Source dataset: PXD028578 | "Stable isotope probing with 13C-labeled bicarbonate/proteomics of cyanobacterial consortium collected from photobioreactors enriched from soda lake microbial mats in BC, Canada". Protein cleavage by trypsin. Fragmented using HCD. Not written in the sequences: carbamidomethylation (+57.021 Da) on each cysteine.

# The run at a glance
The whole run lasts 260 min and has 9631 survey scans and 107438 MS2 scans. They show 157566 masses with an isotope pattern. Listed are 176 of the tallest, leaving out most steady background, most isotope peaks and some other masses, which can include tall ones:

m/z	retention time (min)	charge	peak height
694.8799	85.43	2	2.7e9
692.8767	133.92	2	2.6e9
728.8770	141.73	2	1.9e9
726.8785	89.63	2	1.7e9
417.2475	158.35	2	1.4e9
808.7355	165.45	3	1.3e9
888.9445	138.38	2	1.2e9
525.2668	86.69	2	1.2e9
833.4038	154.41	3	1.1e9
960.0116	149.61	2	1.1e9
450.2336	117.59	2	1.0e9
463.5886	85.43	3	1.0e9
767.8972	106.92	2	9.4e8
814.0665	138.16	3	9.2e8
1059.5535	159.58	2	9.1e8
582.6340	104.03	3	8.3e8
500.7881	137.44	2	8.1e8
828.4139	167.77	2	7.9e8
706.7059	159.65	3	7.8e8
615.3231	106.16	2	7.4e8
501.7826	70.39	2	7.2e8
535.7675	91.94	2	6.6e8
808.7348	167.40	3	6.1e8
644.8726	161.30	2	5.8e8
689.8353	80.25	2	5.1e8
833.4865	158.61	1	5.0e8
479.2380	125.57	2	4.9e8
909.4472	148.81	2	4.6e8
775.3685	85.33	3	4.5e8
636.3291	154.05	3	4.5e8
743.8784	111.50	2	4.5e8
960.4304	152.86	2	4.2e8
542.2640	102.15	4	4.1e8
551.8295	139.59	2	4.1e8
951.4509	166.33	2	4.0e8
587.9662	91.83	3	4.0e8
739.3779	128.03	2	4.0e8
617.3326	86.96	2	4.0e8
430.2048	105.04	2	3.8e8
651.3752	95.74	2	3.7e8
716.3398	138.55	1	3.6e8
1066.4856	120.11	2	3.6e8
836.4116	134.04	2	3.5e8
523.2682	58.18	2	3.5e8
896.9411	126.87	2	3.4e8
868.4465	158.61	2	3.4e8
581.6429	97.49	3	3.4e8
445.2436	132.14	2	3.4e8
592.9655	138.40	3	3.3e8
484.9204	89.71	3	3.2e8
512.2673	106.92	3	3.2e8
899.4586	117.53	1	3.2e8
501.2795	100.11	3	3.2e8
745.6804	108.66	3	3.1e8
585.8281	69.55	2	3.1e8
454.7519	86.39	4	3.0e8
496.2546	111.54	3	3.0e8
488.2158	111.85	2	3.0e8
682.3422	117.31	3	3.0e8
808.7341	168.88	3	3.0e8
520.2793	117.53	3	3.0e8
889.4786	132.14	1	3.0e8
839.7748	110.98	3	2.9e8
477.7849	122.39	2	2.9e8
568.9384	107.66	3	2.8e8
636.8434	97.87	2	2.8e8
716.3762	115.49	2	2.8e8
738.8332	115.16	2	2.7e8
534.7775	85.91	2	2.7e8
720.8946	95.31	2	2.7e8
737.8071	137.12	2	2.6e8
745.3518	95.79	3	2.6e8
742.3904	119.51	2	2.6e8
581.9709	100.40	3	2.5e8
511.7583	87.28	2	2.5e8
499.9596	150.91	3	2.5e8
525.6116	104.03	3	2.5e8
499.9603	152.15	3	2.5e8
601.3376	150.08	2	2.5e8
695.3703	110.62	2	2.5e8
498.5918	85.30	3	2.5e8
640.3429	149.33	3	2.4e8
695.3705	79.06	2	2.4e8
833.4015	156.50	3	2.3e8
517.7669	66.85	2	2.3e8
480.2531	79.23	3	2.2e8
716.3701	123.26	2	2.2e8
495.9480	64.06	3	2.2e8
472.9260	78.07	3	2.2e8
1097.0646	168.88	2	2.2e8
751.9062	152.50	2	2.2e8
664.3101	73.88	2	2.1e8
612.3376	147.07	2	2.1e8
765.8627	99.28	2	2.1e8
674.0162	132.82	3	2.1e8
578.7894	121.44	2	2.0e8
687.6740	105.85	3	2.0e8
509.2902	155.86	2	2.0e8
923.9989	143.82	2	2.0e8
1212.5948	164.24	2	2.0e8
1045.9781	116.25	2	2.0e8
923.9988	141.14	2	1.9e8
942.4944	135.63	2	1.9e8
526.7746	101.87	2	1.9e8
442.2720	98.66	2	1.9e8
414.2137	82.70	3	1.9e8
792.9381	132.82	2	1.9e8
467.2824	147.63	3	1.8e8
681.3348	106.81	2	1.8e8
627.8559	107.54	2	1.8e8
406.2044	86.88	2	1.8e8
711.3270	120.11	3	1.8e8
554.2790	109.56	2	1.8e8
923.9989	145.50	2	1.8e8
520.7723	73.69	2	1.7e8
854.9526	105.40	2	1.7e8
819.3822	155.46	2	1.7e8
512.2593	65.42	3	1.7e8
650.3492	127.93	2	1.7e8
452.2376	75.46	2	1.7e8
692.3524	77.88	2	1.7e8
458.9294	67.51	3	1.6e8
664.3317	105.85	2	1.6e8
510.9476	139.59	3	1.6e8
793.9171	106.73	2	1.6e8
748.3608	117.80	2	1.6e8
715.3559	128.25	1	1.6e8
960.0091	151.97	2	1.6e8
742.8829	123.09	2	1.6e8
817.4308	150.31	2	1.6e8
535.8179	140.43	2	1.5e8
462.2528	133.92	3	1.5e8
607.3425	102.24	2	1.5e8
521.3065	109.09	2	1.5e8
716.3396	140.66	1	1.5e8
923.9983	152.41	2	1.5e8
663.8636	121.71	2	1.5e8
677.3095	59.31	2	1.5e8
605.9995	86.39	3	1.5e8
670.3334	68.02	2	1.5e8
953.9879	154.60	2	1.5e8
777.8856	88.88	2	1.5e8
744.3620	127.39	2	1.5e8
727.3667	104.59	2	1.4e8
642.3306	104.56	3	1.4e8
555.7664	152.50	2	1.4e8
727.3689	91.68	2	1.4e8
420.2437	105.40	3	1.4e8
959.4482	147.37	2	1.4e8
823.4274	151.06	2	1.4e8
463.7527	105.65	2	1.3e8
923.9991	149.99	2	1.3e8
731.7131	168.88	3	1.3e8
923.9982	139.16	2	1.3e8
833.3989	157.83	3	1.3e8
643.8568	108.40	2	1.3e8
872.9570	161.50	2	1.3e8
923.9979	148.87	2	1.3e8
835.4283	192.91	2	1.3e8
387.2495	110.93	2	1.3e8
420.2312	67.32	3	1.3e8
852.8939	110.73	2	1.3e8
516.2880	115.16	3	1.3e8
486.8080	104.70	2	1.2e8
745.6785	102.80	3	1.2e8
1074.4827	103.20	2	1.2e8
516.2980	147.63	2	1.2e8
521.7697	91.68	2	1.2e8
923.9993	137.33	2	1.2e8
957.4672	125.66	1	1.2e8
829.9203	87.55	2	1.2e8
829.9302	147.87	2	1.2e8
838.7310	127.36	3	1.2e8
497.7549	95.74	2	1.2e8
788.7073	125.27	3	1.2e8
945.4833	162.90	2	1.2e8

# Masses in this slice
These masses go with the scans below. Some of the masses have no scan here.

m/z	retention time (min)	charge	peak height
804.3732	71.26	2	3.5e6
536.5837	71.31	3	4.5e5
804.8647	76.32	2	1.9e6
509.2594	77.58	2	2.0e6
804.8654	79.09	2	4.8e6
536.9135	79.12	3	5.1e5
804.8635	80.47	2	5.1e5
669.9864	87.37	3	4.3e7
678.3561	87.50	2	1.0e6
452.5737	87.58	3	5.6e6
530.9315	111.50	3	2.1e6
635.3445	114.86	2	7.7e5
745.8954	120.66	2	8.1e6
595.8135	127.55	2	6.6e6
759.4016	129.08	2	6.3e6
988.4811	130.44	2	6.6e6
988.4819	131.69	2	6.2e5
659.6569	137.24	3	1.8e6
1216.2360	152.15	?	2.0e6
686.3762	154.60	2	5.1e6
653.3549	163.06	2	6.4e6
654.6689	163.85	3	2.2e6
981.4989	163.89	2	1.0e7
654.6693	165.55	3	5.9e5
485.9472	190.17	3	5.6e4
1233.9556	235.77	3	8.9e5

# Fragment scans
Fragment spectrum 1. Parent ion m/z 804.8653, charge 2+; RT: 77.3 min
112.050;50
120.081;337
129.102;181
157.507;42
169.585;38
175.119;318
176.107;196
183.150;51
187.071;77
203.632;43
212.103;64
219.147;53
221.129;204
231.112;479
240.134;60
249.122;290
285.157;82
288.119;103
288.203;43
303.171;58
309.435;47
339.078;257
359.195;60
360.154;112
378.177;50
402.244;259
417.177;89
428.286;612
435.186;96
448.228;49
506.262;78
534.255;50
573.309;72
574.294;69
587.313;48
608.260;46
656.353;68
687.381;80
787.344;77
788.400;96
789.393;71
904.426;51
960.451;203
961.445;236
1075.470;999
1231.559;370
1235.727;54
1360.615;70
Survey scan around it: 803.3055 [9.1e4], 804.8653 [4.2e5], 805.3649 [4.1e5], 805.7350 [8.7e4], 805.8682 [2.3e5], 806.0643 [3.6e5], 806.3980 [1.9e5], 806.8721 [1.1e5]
Assigned peaks: 120.081 is imm. F; 175.119 is y1; 187.071 is internal EG; 221.129 is a2; 231.112 is b2-H2O; 249.122 is b2; 288.119 is internal TEG; 288.203 is y2; 360.154 is b3-H2O; 402.244 is y3; 417.177 is b4-H2O; 435.186 is b4; 506.262 is a5; 534.255 is b5; 573.309 is y5; 656.353 is y6-H2O; 788.400 is y7; 960.451 is y9; 1075.470 is y10; 1231.559 is y12; 1360.615 is y13
Likeliest peptide: FTEGVN(deam)GDNTGNNLR 80% or FTEGVNGDNTGN(deam)NLR 15%
Too few site-determining ions to place the modification firmly.

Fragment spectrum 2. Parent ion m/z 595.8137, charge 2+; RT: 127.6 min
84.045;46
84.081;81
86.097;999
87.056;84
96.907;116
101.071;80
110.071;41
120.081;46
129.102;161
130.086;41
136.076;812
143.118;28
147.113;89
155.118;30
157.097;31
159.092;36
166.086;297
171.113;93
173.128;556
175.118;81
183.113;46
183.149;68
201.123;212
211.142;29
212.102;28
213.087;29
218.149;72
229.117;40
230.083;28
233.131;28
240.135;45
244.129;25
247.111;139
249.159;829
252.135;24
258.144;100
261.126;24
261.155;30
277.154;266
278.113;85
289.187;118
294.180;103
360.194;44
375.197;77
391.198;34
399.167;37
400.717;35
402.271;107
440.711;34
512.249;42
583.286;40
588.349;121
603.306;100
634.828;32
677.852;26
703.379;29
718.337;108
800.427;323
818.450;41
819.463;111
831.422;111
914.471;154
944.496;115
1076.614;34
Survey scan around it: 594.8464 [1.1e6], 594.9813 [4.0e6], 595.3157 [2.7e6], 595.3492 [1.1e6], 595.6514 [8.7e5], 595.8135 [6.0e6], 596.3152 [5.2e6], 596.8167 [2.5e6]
Assigned peaks: 84.081 is imm. K-NH3; 86.097 is imm. L/I; 87.056 is imm. N; 129.102 is y1-H2O; 130.086 is y1-NH3; 136.076 is imm. Y; 147.113 is y1; 159.092 is imm. W; 201.123 is y2-NH3; 212.102 is internal NP; 213.087 is internal PD; 218.149 is y2; 249.159 is a2; 277.154 is b2; 278.113 is internal YN; 289.187 is y3; 391.198 is b3; 399.167 is internal PDW; 400.717 is y7^2; 402.271 is y4; 512.249 is internal PDWL; 583.286 is internal PDWLA; 588.349 is y5; 703.379 is y6; 800.427 is y7; 914.471 is y8
Likeliest peptide: LYNPDWLAAK 99%
Further peaks fit a co-eluting peptide: VM(ox)IIDLDAER (2+, m/z 595.81): 175.118 is y1; 247.111 is b2; 360.194 is b3; 375.197 is y3; 603.306 is y5; 718.337 is y6; 831.422 is y7

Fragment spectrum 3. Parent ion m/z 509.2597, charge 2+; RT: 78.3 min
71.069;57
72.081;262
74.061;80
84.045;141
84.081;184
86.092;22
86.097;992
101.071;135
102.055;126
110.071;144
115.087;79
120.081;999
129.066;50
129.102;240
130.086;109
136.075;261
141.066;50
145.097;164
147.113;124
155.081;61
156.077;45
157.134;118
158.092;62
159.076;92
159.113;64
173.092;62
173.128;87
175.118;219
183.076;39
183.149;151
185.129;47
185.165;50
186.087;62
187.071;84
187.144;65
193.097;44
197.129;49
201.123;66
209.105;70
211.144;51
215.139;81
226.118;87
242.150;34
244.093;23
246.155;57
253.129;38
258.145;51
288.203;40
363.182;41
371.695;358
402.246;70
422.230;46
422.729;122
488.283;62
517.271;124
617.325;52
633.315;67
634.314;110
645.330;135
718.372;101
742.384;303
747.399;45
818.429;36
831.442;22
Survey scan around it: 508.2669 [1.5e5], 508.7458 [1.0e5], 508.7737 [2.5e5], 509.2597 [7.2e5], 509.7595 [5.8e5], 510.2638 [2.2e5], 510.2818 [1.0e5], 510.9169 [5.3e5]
Assigned peaks: 74.061 is imm. T; 84.045 is imm. E-H2O; 86.097 is imm. L/I; 102.055 is imm. E; 158.092 is y1-NH3; 159.076 is a2; 175.118 is y1; 187.071 is b2; 246.155 is y2; 488.283 is y4; 617.325 is y5; 718.372 is y6
Likeliest peptide: GELTELEAR 90%

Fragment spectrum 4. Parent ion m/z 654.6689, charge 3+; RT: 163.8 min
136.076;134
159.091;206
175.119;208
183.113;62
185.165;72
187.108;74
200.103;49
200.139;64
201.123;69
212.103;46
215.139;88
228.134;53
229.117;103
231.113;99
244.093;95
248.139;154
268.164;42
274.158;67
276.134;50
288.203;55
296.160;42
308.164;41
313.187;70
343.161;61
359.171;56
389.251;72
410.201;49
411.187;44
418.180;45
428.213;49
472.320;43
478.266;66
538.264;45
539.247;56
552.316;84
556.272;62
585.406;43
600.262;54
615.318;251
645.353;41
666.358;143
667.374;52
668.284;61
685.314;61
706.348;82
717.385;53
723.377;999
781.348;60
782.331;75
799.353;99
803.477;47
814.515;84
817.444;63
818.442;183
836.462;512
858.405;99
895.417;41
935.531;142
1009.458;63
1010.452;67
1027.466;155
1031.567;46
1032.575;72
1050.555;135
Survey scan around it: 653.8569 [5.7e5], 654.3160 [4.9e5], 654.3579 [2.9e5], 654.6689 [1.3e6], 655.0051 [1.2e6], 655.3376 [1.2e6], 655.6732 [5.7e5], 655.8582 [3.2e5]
Assigned peaks: none
Likeliest peptide: no reliable match

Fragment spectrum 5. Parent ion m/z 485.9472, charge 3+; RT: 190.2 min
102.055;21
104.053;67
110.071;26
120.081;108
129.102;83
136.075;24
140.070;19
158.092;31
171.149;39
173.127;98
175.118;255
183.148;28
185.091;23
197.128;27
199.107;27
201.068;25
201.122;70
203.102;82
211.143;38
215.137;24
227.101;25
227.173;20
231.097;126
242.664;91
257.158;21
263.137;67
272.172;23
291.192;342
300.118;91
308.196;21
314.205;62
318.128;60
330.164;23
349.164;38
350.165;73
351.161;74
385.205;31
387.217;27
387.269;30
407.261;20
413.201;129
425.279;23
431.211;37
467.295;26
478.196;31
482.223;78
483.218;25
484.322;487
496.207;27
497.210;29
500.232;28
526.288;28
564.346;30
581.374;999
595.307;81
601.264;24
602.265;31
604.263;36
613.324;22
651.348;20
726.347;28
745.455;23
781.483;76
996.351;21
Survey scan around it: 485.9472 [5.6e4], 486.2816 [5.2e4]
Assigned peaks: 102.055 is imm. E; 104.053 is imm. M; 158.092 is y1-NH3; 173.127 is internal SI-CO; 175.118 is y1; 183.148 is internal LP-CO; 201.122 is internal SI; 203.102 is a2; 211.143 is internal LP; 227.173 is internal IL; 231.097 is b2; 242.664 is y4^2; 257.158 is y2-NH3; 291.192 is y5^2; 300.118 is b3-H2O; 308.196 is internal LPP; 314.205 is internal SIL; 318.128 is b3; 330.164 is internal ESI; 387.269 is y3; 407.261 is internal PPLV; 413.201 is b4-H2O; 431.211 is b4; 467.295 is y4-NH3; 484.322 is y4; 526.288 is b5-H2O; 564.346 is y5-NH3; 581.374 is y5; 781.483 is y7
Likeliest peptide: TESILMSLPPLVR 99%

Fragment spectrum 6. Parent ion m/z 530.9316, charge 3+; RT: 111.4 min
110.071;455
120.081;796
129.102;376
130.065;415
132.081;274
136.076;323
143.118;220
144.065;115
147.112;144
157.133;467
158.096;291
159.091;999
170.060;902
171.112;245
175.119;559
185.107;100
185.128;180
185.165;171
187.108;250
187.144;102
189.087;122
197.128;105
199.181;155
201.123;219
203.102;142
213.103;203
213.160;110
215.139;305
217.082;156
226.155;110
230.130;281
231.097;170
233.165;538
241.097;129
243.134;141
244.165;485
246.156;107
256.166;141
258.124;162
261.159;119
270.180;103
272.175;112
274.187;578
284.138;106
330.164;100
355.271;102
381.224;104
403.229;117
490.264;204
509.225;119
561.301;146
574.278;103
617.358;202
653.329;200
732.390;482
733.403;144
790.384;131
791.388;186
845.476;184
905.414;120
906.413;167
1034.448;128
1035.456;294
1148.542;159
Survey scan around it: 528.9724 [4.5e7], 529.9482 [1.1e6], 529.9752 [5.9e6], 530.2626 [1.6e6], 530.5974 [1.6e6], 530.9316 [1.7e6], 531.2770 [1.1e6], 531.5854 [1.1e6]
Assigned peaks: 110.071 is imm. H; 136.076 is imm. Y; 159.091 is imm. W; 175.119 is y1; 230.130 is a2; 256.166 is internal AAI; 258.124 is b2; 274.187 is y2; 403.229 is y3; 490.264 is y4; 509.225 is y8-NH3^2; 574.278 is y9^2; 653.329 is y5; 790.384 is y6; 791.388 is y6 isotope; 905.414 is y7; 906.413 is y7 isotope; 1034.448 is y8; 1035.456 is y8 isotope
Likeliest peptide: WAAIIEDHYSEVR selected as M+2 99%

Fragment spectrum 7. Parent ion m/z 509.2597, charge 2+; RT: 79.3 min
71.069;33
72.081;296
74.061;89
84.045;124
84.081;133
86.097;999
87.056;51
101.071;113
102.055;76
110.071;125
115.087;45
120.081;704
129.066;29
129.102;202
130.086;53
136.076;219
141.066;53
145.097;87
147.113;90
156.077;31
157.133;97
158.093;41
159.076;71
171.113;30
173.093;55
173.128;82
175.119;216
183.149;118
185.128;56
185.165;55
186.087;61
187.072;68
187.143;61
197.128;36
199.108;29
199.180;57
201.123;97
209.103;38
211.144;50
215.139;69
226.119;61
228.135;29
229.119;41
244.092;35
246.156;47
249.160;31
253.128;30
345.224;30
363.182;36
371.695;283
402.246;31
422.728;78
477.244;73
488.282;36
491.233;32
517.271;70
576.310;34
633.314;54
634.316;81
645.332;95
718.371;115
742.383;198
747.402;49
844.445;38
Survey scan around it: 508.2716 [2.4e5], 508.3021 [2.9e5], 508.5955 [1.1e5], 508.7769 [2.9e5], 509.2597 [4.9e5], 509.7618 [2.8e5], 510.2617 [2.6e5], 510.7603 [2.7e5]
Same precursor as scan 3. Recurring here: that scan's b2, y1, y2, y4 and y6.
Assigned peaks: 74.061 is imm. T; 84.045 is imm. E-H2O; 86.097 is imm. L/I; 102.055 is imm. E; 158.093 is y1-NH3; 159.076 is a2; 175.119 is y1; 187.072 is b2; 246.156 is y2; 488.282 is y4; 718.371 is y6
Likeliest peptide: GELTELEAR 90%

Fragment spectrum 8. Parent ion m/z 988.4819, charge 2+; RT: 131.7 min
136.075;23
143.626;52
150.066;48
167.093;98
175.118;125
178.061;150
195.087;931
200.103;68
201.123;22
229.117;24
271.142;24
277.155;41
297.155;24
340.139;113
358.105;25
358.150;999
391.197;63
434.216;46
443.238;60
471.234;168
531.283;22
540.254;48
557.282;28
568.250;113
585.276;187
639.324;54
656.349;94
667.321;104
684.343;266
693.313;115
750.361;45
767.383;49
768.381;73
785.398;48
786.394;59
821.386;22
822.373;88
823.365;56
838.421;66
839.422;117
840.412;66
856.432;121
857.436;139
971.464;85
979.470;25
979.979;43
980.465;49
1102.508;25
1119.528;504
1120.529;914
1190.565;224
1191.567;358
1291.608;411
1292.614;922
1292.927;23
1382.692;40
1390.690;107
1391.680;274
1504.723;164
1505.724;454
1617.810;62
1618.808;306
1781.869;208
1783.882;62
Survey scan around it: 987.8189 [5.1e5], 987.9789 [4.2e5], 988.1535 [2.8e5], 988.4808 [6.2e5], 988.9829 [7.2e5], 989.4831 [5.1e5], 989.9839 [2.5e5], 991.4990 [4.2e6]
Assigned peaks: 136.075 is imm. Y; 167.093 is a2; 175.118 is y1; 195.087 is b2; 201.123 is internal VT; 229.117 is internal VE; 277.155 is internal YL; 340.139 is b3-H2O; 358.150 is b3; 391.197 is internal YLN; 443.238 is a4; 471.234 is b4; 557.282 is a5; 568.250 is b5-NH3; 585.276 is b5; 656.349 is a6; 667.321 is b6-NH3; 684.343 is b6; 767.383 is b7-H2O; 768.381 is b7-NH3; 785.398 is b7; 823.365 is y6; 838.421 is b8-H2O; 856.432 is b8; 979.470 is p-H2O^2; 979.979 is p-NH3^2; 1102.508 is y9-H2O; 1120.529 is y9; 1191.567 is y10; 1292.614 is y11; 1391.680 is y12; 1505.724 is y13; 1618.808 is y14; 1781.869 is y15; 1783.882 is b16-H2O
Likeliest peptide: GHYLNVTAPTVEEMMKR 90%

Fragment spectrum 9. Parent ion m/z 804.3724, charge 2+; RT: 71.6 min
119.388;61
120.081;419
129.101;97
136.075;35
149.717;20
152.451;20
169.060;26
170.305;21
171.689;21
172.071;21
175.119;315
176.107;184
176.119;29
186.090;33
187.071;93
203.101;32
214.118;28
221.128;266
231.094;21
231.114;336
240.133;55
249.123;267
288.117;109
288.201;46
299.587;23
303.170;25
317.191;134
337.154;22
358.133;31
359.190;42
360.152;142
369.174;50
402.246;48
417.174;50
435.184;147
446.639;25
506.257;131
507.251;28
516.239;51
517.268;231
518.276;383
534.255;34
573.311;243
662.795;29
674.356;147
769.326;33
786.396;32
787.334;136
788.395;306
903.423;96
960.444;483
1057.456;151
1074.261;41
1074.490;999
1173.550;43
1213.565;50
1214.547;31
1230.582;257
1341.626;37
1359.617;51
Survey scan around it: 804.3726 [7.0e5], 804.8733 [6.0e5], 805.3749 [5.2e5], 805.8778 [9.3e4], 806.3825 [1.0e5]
Assigned peaks: 120.081 is imm. F; 169.060 is internal EG-H2O; 172.071 is internal NG; 175.119 is y1; 187.071 is internal EG; 214.118 is internal VN; 221.128 is a2; 231.114 is b2-H2O; 249.123 is b2; 288.117 is internal TEG; 288.201 is y2; 360.152 is b3-H2O; 402.246 is y3; 417.174 is b4-H2O; 435.184 is b4; 506.257 is a5; 516.239 is b5-H2O; 534.255 is b5; 573.311 is y5; 674.356 is y6; 788.395 is y7; 903.423 is y8; 960.444 is y9; 1057.456 is y10-NH3; 1074.490 is y10; 1173.550 is y11; 1213.565 is y12-NH3; 1230.582 is y12; 1341.626 is y13-H2O; 1359.617 is y13
Likeliest peptide: FTEGVNGDNTGNNLR 99%

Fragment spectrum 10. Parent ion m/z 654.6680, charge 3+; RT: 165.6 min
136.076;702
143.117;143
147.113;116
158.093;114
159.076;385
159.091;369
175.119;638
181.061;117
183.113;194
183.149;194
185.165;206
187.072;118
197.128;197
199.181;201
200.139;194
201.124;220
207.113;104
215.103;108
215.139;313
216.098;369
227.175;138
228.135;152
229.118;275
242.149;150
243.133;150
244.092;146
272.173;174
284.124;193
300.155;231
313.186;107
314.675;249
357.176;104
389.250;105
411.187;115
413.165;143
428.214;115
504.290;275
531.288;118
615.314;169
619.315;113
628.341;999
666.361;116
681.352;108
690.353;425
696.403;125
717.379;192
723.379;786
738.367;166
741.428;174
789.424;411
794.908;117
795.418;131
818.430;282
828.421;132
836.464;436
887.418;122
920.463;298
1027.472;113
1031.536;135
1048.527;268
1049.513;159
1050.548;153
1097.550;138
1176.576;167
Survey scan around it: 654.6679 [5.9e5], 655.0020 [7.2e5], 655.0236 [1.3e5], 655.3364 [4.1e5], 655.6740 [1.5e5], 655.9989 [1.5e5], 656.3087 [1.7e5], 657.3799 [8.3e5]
Assigned peaks: none
Likeliest peptide: unassigned

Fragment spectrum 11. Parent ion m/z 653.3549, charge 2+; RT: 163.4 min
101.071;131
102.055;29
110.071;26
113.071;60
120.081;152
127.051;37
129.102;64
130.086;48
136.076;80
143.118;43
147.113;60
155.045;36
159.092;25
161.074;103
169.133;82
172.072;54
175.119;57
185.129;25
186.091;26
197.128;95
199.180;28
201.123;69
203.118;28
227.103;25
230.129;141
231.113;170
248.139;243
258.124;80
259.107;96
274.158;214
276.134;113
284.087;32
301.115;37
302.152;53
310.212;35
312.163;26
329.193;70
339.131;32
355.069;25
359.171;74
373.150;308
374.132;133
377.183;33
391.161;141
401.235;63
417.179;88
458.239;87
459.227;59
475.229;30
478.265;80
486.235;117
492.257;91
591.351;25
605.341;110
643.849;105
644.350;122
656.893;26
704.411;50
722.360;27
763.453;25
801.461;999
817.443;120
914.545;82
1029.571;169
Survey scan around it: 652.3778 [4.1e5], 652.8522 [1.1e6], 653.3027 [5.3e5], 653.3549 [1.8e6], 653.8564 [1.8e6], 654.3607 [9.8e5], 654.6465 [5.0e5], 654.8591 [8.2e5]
Assigned peaks: 101.071 is a1; 120.081 is imm. F; 136.076 is imm. Y; 169.133 is internal PV-CO; 175.119 is y1; 197.128 is internal PV; 248.139 is a2; 258.124 is b2-H2O; 259.107 is b2-NH3; 276.134 is b2; 310.212 is internal IPV; 312.163 is y3-NH3; 329.193 is y3; 373.150 is b3-H2O; 374.132 is b3-NH3; 391.161 is b3; 401.235 is y7^2; 475.229 is y4-NH3; 486.235 is b4-H2O; 492.257 is y4; 605.341 is y5; 643.849 is p-H2O^2; 644.350 is p-H2O^2 isotope; 704.411 is y6; 801.461 is y7; 914.545 is y8; 1029.571 is y9
Likeliest peptide: QFDIPVIYGPR selected as M+1 99%

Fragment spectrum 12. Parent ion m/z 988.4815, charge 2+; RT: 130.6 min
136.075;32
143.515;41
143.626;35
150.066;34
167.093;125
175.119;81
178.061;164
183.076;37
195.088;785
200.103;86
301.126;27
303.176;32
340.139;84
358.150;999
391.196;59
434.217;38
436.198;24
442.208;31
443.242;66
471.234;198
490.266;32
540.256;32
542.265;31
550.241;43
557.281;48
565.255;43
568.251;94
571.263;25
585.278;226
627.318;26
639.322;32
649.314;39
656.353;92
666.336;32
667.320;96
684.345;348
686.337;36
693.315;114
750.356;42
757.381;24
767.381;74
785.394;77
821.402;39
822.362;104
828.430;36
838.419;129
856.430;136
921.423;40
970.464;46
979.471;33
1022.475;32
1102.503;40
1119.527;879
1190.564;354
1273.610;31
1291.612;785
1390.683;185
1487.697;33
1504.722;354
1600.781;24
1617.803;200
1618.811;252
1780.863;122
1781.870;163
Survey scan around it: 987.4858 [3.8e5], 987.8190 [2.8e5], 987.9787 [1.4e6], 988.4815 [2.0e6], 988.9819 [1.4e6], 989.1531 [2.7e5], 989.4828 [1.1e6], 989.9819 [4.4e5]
The same precursor as scan 8. Recurring here: scan 8's b2, b3, b4, b5, b6, b7, b8 and y1.
Assigned peaks: 136.075 is imm. Y; 167.093 is a2; 175.119 is y1; 195.088 is b2; 301.126 is internal HY; 340.139 is b3-H2O; 358.150 is b3; 391.196 is internal YLN; 443.242 is a4; 471.234 is b4; 490.266 is internal YLNV; 557.281 is a5; 568.251 is b5-NH3; 585.278 is b5; 656.353 is a6; 666.336 is b6-H2O; 667.320 is b6-NH3; 684.345 is b6; 767.381 is b7-H2O; 785.394 is b7; 828.430 is a8; 838.419 is b8-H2O; 856.430 is b8
Likeliest peptide: GHYLNVTAPTVEEMMKR 90%

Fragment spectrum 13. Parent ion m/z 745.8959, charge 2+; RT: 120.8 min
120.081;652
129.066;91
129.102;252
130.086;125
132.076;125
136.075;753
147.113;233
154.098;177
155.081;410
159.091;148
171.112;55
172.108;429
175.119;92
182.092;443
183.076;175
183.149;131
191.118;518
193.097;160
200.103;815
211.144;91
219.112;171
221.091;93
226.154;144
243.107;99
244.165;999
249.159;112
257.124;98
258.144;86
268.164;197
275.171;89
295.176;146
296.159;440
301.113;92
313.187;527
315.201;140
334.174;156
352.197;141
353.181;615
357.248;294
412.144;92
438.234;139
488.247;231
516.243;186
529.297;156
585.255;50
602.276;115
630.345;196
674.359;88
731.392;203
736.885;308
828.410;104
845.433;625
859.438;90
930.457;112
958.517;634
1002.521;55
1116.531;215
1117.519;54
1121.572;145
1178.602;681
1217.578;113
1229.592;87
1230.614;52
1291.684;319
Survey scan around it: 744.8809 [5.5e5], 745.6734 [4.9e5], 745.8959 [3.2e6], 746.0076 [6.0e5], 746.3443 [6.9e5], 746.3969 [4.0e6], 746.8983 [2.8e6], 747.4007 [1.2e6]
Assigned peaks: 129.102 is y1-H2O; 130.086 is y1-NH3; 136.075 is imm. Y; 147.113 is y1; 171.112 is internal IG; 172.108 is a2; 182.092 is b2-H2O; 183.076 is b2-NH3; 183.149 is internal LP-CO; 193.097 is internal GY-CO; 200.103 is b2; 211.144 is internal LP; 221.091 is internal GY; 226.154 is y2-H2O; 244.165 is y2; 295.176 is b3-H2O; 296.159 is b3-NH3; 313.187 is b3; 334.174 is internal IGY; 352.197 is b4-H2O; 353.181 is b4-NH3; 357.248 is y3; 516.243 is b5-NH3; 529.297 is y5; 630.345 is y6; 731.392 is y7; 736.885 is p-H2O^2; 828.410 is y8-NH3; 845.433 is y8; 958.517 is y9; 1116.531 is b11-H2O; 1117.519 is b11-NH3; 1121.572 is y10; 1178.602 is y11; 1291.684 is y12
Likeliest peptide: QAIGYLNTTGDLPK 99%

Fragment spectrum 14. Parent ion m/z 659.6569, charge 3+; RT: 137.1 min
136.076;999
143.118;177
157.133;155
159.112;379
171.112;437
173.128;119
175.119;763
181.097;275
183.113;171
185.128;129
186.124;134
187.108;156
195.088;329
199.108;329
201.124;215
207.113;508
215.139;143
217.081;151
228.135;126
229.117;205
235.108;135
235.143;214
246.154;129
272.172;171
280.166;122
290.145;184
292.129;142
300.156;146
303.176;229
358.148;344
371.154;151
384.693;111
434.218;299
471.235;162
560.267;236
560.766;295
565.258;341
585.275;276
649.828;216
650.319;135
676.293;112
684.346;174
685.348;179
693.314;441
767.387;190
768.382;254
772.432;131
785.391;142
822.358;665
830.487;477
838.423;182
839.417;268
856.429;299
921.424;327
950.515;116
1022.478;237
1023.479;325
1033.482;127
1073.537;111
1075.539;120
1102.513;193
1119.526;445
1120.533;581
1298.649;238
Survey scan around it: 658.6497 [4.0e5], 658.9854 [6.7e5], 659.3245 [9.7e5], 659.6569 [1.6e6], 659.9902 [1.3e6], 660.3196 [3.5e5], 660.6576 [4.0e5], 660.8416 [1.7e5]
Assigned peaks: 136.076 is imm. Y; 175.119 is y1; 195.088 is b2; 358.148 is b3; 384.693 is b7-NH3^2; 471.235 is b4; 585.275 is b5; 684.346 is b6; 685.348 is b6 isotope; 767.387 is b7-H2O; 785.391 is b7; 838.423 is b8-H2O; 856.429 is b8; 1023.479 is y8; 1120.533 is y9
Likeliest peptide: GHYLNVTAPTVEEMMKR selected as M+1 90%

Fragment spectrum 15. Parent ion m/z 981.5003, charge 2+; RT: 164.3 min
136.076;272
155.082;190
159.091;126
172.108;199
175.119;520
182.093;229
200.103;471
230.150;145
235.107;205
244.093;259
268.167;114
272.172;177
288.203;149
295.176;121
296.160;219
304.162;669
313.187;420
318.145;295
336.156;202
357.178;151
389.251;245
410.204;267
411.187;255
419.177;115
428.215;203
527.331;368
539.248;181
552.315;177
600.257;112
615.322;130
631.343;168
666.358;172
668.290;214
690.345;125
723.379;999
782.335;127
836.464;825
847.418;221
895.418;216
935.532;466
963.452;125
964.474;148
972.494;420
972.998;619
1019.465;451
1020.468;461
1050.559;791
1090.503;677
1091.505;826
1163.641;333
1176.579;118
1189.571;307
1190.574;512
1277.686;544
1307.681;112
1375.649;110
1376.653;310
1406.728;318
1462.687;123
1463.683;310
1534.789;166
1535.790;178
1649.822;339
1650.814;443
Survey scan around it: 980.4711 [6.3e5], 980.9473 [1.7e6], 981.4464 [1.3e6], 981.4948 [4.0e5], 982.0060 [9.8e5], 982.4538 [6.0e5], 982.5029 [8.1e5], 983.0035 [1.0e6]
Assigned peaks: none
Likeliest peptide: not identified

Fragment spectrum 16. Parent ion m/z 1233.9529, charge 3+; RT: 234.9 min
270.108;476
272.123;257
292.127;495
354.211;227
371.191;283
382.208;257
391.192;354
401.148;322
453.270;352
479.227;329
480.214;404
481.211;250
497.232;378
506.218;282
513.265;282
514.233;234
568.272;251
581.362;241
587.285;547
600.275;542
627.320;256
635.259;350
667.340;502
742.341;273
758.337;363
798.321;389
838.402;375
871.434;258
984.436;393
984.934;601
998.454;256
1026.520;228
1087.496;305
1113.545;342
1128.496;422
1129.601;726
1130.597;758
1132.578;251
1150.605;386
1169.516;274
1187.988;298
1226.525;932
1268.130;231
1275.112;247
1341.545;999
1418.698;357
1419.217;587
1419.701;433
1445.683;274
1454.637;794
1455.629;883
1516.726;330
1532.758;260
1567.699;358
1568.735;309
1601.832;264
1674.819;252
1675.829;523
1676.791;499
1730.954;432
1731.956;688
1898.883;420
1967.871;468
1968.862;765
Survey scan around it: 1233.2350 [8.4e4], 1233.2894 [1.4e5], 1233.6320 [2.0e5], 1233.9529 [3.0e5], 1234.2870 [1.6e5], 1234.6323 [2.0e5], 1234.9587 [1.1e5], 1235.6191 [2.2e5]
Assigned peaks: 270.108 is internal PGD; 354.211 is a5; 371.191 is internal IEQ; 382.208 is b5; 391.192 is y3; 401.148 is internal PGDM; 453.270 is internal PLLE; 479.227 is b6-H2O; 497.232 is b6; 506.218 is y4; 514.233 is internal PGDMI; 568.272 is b7; 635.259 is y5; 667.340 is b8; 798.321 is y6; 984.436 is y18^2; 984.934 is y18^2 isotope; 998.454 is y8; 1132.578 is b12-H2O; 1150.605 is b12; 1169.516 is y10; 1226.525 is y11; 1341.545 is y12; 1454.637 is y13; 1455.629 is y13 isotope; 1567.699 is y14; 1730.954 is b17; 1731.956 is b17 isotope; 1967.871 is y18; 1968.862 is y18 isotope
Likeliest peptide: AGGPVDAVIEQLKPLLEPGDMIIDGGNSLYEDTDR selected as M+2 90%

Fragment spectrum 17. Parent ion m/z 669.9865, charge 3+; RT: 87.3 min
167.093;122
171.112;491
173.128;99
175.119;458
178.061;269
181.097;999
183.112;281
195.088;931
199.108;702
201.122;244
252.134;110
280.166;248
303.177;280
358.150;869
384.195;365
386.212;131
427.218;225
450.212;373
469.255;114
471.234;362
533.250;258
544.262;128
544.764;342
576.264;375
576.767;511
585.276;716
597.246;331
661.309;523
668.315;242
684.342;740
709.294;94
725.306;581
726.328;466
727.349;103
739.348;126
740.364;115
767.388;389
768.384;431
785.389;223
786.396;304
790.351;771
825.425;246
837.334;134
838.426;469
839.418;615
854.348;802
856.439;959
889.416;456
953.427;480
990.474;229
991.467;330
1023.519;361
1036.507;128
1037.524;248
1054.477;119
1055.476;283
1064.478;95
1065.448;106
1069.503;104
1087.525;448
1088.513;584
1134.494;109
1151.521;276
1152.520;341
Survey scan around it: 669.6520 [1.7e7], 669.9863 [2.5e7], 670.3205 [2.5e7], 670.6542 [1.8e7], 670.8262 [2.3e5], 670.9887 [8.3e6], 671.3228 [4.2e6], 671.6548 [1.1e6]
Relative to scan 8, this peptide measures about 31.99 Da heavier. Recurring here: that scan's b2, b3, b4, b5, b6, b7, b8 and y1. Moved by the same mass: that scan's y9 to 1152.520.
Assigned peaks: 167.093 is a2; 175.119 is y1; 195.088 is b2; 358.150 is b3; 384.195 is b7-H2O^2; 427.218 is internal PTVE; 471.234 is b4; 576.767 is y9^2; 585.276 is b5; 684.342 is b6; 709.294 is y5-NH3; 726.328 is y5; 767.388 is b7-H2O; 785.389 is b7; 838.426 is b8-H2O; 839.418 is b8-NH3; 856.439 is b8; 1036.507 is b10-H2O; 1037.524 is b10-NH3; 1055.476 is y8; 1152.520 is y9
Likeliest peptide: GHYLNVTAPTVEEM(ox)M(ox)KR 90%

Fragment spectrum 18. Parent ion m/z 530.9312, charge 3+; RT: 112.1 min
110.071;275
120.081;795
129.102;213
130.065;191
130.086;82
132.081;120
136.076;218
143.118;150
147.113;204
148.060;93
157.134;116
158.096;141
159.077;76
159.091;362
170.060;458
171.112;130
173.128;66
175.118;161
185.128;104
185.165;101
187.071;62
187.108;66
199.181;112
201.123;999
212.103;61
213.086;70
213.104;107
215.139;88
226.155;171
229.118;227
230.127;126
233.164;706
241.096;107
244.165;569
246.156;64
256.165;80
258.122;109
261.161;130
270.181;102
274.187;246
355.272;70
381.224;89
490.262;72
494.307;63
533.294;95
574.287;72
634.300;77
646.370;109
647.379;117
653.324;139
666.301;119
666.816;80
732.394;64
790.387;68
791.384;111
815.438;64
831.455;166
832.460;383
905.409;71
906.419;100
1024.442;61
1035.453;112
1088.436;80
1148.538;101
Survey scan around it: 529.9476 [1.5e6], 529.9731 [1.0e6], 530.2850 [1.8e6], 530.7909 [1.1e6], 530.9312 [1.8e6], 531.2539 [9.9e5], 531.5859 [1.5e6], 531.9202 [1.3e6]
Assigned peaks: 110.071 is imm. H; 136.076 is imm. Y; 159.091 is imm. W; 175.118 is y1; 230.127 is a2; 258.122 is b2; 274.187 is y2; 490.262 is y4; 653.324 is y5; 790.387 is y6; 791.384 is y6 isotope; 905.409 is y7; 906.419 is y7 isotope
Likeliest peptide: WAAIIEDHYSEVR selected as M+2 95%

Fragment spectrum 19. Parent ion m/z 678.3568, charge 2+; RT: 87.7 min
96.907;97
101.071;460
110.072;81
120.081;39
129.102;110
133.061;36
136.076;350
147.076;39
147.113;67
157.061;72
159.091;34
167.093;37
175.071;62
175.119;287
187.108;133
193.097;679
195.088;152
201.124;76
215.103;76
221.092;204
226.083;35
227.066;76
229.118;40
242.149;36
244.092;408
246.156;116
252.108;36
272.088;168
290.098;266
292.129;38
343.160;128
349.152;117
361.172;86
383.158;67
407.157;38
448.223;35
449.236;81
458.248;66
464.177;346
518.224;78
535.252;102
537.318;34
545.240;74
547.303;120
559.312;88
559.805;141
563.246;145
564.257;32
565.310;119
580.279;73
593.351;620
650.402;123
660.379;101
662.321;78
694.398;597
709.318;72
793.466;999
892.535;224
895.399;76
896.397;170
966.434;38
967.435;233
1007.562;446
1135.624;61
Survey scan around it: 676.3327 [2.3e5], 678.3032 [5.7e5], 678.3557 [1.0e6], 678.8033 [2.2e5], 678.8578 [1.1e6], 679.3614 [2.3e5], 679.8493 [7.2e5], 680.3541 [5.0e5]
Assigned peaks: 101.071 is imm. Q; 110.072 is imm. H; 136.076 is imm. Y; 175.119 is y1; 187.108 is internal DV-CO; 193.097 is a2; 201.124 is internal VT; 215.103 is internal DV; 221.092 is b2; 244.092 is internal QD; 246.156 is y2; 292.129 is internal YQ; 343.160 is internal QDV; 349.152 is b3; 407.157 is internal YQD; 464.177 is b4; 535.252 is a5; 545.240 is b5-H2O; 559.312 is y10-H2O^2; 559.805 is y10-NH3^2; 563.246 is b5; 593.351 is y5; 694.398 is y6; 793.466 is y7; 892.535 is y8; 1007.562 is y9; 1135.624 is y10
Likeliest peptide: GYQDVVTPHIAR 99%
Further peaks fit a co-eluting peptide: SSDVAWEMSSQK (2+, m/z 677.80): 147.113 is y1; 175.071 is b2; 290.098 is b3; 449.236 is y4; 580.279 is y5; 709.318 is y6; 895.399 is y7; 966.434 is y8

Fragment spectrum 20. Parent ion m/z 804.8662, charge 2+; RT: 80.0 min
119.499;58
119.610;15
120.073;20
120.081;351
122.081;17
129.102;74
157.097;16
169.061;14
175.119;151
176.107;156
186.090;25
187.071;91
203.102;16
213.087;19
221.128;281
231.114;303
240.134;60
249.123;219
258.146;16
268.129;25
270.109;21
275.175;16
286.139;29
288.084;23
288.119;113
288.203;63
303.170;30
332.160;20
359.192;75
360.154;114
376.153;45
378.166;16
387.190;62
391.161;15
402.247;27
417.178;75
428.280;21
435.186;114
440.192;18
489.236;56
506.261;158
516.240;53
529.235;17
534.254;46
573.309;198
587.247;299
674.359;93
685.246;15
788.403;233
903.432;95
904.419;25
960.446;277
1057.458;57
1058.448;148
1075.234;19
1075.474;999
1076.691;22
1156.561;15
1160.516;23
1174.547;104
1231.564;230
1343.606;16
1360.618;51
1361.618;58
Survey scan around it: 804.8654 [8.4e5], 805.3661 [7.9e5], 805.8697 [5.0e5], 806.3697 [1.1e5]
Relative to scan 9, the neutral mass is about 0.99 Da heavier. Shared peaks include that scan's y1, y2, y3, y5, y6, y7, y8 and y9. Shifted by that mass: scan 9's y10 to 1075.474, y11 to 1174.547, y12 to 1231.564, y13 to 1360.618.
Assigned peaks: 120.081 is imm. F; 129.102 is internal GV-CO; 157.097 is internal GV; 169.061 is internal EG-H2O; 175.119 is y1; 187.071 is internal EG; 221.128 is a2; 231.114 is b2-H2O; 249.123 is b2; 268.129 is internal EGV-H2O; 270.109 is internal TEG-H2O; 286.139 is internal EGV; 288.084 is internal N(deam)GD; 288.119 is internal TEG; 288.203 is y2; 360.154 is b3-H2O; 378.166 is b3; 402.247 is y3; 417.178 is b4-H2O; 435.186 is b4; 506.261 is a5; 516.240 is b5-H2O; 529.235 is y10-H2O^2; 534.254 is b5; 573.309 is y5; 674.359 is y6; 788.403 is y7; 903.432 is y8; 960.446 is y9; 1057.458 is y10-H2O; 1058.448 is y10-NH3; 1075.474 is y10; 1174.547 is y11; 1231.564 is y12; 1360.618 is y13; 1361.618 is y13 isotope
Likeliest peptide: FTEGVN(deam)GDNTGNNLR 99%

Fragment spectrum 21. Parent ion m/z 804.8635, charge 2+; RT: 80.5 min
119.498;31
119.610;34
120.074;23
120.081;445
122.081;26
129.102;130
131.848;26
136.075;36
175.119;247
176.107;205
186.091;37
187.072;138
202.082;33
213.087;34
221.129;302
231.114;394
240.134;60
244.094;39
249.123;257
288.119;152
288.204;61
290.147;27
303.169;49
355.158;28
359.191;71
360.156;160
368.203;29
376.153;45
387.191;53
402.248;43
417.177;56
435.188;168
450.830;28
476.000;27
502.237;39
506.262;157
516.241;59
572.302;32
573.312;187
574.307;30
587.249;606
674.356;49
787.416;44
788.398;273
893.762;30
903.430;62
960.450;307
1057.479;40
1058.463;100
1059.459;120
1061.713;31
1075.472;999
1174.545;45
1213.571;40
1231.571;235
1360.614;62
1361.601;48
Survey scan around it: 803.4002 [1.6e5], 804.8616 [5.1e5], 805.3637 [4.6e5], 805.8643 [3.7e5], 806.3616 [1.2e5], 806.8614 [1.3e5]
The same precursor as scan 20. Shared peaks include that scan's y6, y7, y8, y9, y10, y11, y12 and y13.
Assigned peaks: 120.081 is imm. F; 175.119 is y1; 187.072 is internal EG; 221.129 is a2; 231.114 is b2-H2O; 249.123 is b2; 288.119 is internal TEG; 288.204 is y2; 360.156 is b3-H2O; 387.191 is internal TEGV; 402.248 is y3; 417.177 is b4-H2O; 435.188 is b4; 516.241 is b5-H2O; 573.312 is y5; 674.356 is y6; 788.398 is y7; 903.430 is y8; 960.450 is y9; 1057.479 is y10-H2O; 1058.463 is y10-NH3; 1059.459 is y10-NH3 isotope; 1075.472 is y10; 1174.545 is y11; 1213.571 is y12-H2O; 1231.571 is y12; 1360.614 is y13
Likeliest peptide: FTEGVN(deam)GDNTGNNLR 99%

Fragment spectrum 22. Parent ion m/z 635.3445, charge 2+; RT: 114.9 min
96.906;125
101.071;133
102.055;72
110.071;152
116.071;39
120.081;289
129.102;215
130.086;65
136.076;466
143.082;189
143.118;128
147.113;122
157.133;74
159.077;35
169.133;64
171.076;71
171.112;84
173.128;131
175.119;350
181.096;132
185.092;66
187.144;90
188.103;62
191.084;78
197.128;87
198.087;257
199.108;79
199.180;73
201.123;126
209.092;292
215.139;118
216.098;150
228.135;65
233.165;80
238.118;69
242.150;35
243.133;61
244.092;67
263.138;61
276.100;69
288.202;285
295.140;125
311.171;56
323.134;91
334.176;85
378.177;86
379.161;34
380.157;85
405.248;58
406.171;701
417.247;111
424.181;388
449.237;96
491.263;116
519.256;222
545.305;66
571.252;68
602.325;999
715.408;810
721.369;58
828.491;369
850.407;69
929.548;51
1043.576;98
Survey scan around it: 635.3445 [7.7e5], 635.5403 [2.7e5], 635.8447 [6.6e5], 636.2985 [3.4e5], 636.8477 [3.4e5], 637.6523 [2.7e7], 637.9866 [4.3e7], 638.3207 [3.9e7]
Assigned peaks: 101.071 is imm. Q; 102.055 is a1; 143.118 is internal LG-CO; 159.077 is internal GT; 171.112 is internal LG; 175.119 is y1; 187.144 is internal TL-CO; 197.128 is internal TL-H2O; 198.087 is internal GGT-H2O; 199.108 is a2; 209.092 is b2-H2O; 215.139 is internal TL; 216.098 is internal GGT; 243.133 is internal EL; 288.202 is y2; 323.134 is b4-H2O; 417.247 is y3; 424.181 is b5-H2O; 545.305 is y4; 602.325 is y5; 715.408 is y6; 828.491 is y7; 929.548 is y8; 1043.576 is y10
Likeliest peptide: EPGGTLLGQELR 99%

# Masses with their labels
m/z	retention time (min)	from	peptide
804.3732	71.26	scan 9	FTEGVNGDNTGNNLR
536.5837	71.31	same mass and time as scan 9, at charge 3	FTEGVNGDNTGNNLR
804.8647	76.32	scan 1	FTEGVN(deam)GDNTGNNLR (site uncertain)
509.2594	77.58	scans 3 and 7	GELTELEAR
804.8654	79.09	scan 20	FTEGVN(deam)GDNTGNNLR
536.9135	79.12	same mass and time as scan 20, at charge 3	FTEGVN(deam)GDNTGNNLR
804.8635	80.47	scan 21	FTEGVN(deam)GDNTGNNLR
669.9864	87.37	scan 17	GHYLNVTAPTVEEM(ox)M(ox)KR
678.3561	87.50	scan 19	GYQDVVTPHIAR
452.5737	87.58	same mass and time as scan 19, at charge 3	GYQDVVTPHIAR
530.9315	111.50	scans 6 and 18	WAAIIEDHYSEVR selected as M+2
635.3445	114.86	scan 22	EPGGTLLGQELR
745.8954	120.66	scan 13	QAIGYLNTTGDLPK
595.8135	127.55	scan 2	LYNPDWLAAK
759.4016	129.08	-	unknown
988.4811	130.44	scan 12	GHYLNVTAPTVEEMMKR
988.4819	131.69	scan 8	GHYLNVTAPTVEEMMKR
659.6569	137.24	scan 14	GHYLNVTAPTVEEMMKR selected as M+1
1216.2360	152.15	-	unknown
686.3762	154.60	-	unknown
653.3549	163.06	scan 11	QFDIPVIYGPR selected as M+1
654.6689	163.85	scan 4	unknown
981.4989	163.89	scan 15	unknown
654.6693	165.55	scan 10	unknown
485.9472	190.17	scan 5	TESILMSLPPLVR
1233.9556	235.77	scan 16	AGGPVDAVIEQLKPLLEPGDMIIDGGNSLYEDTDR selected as M+2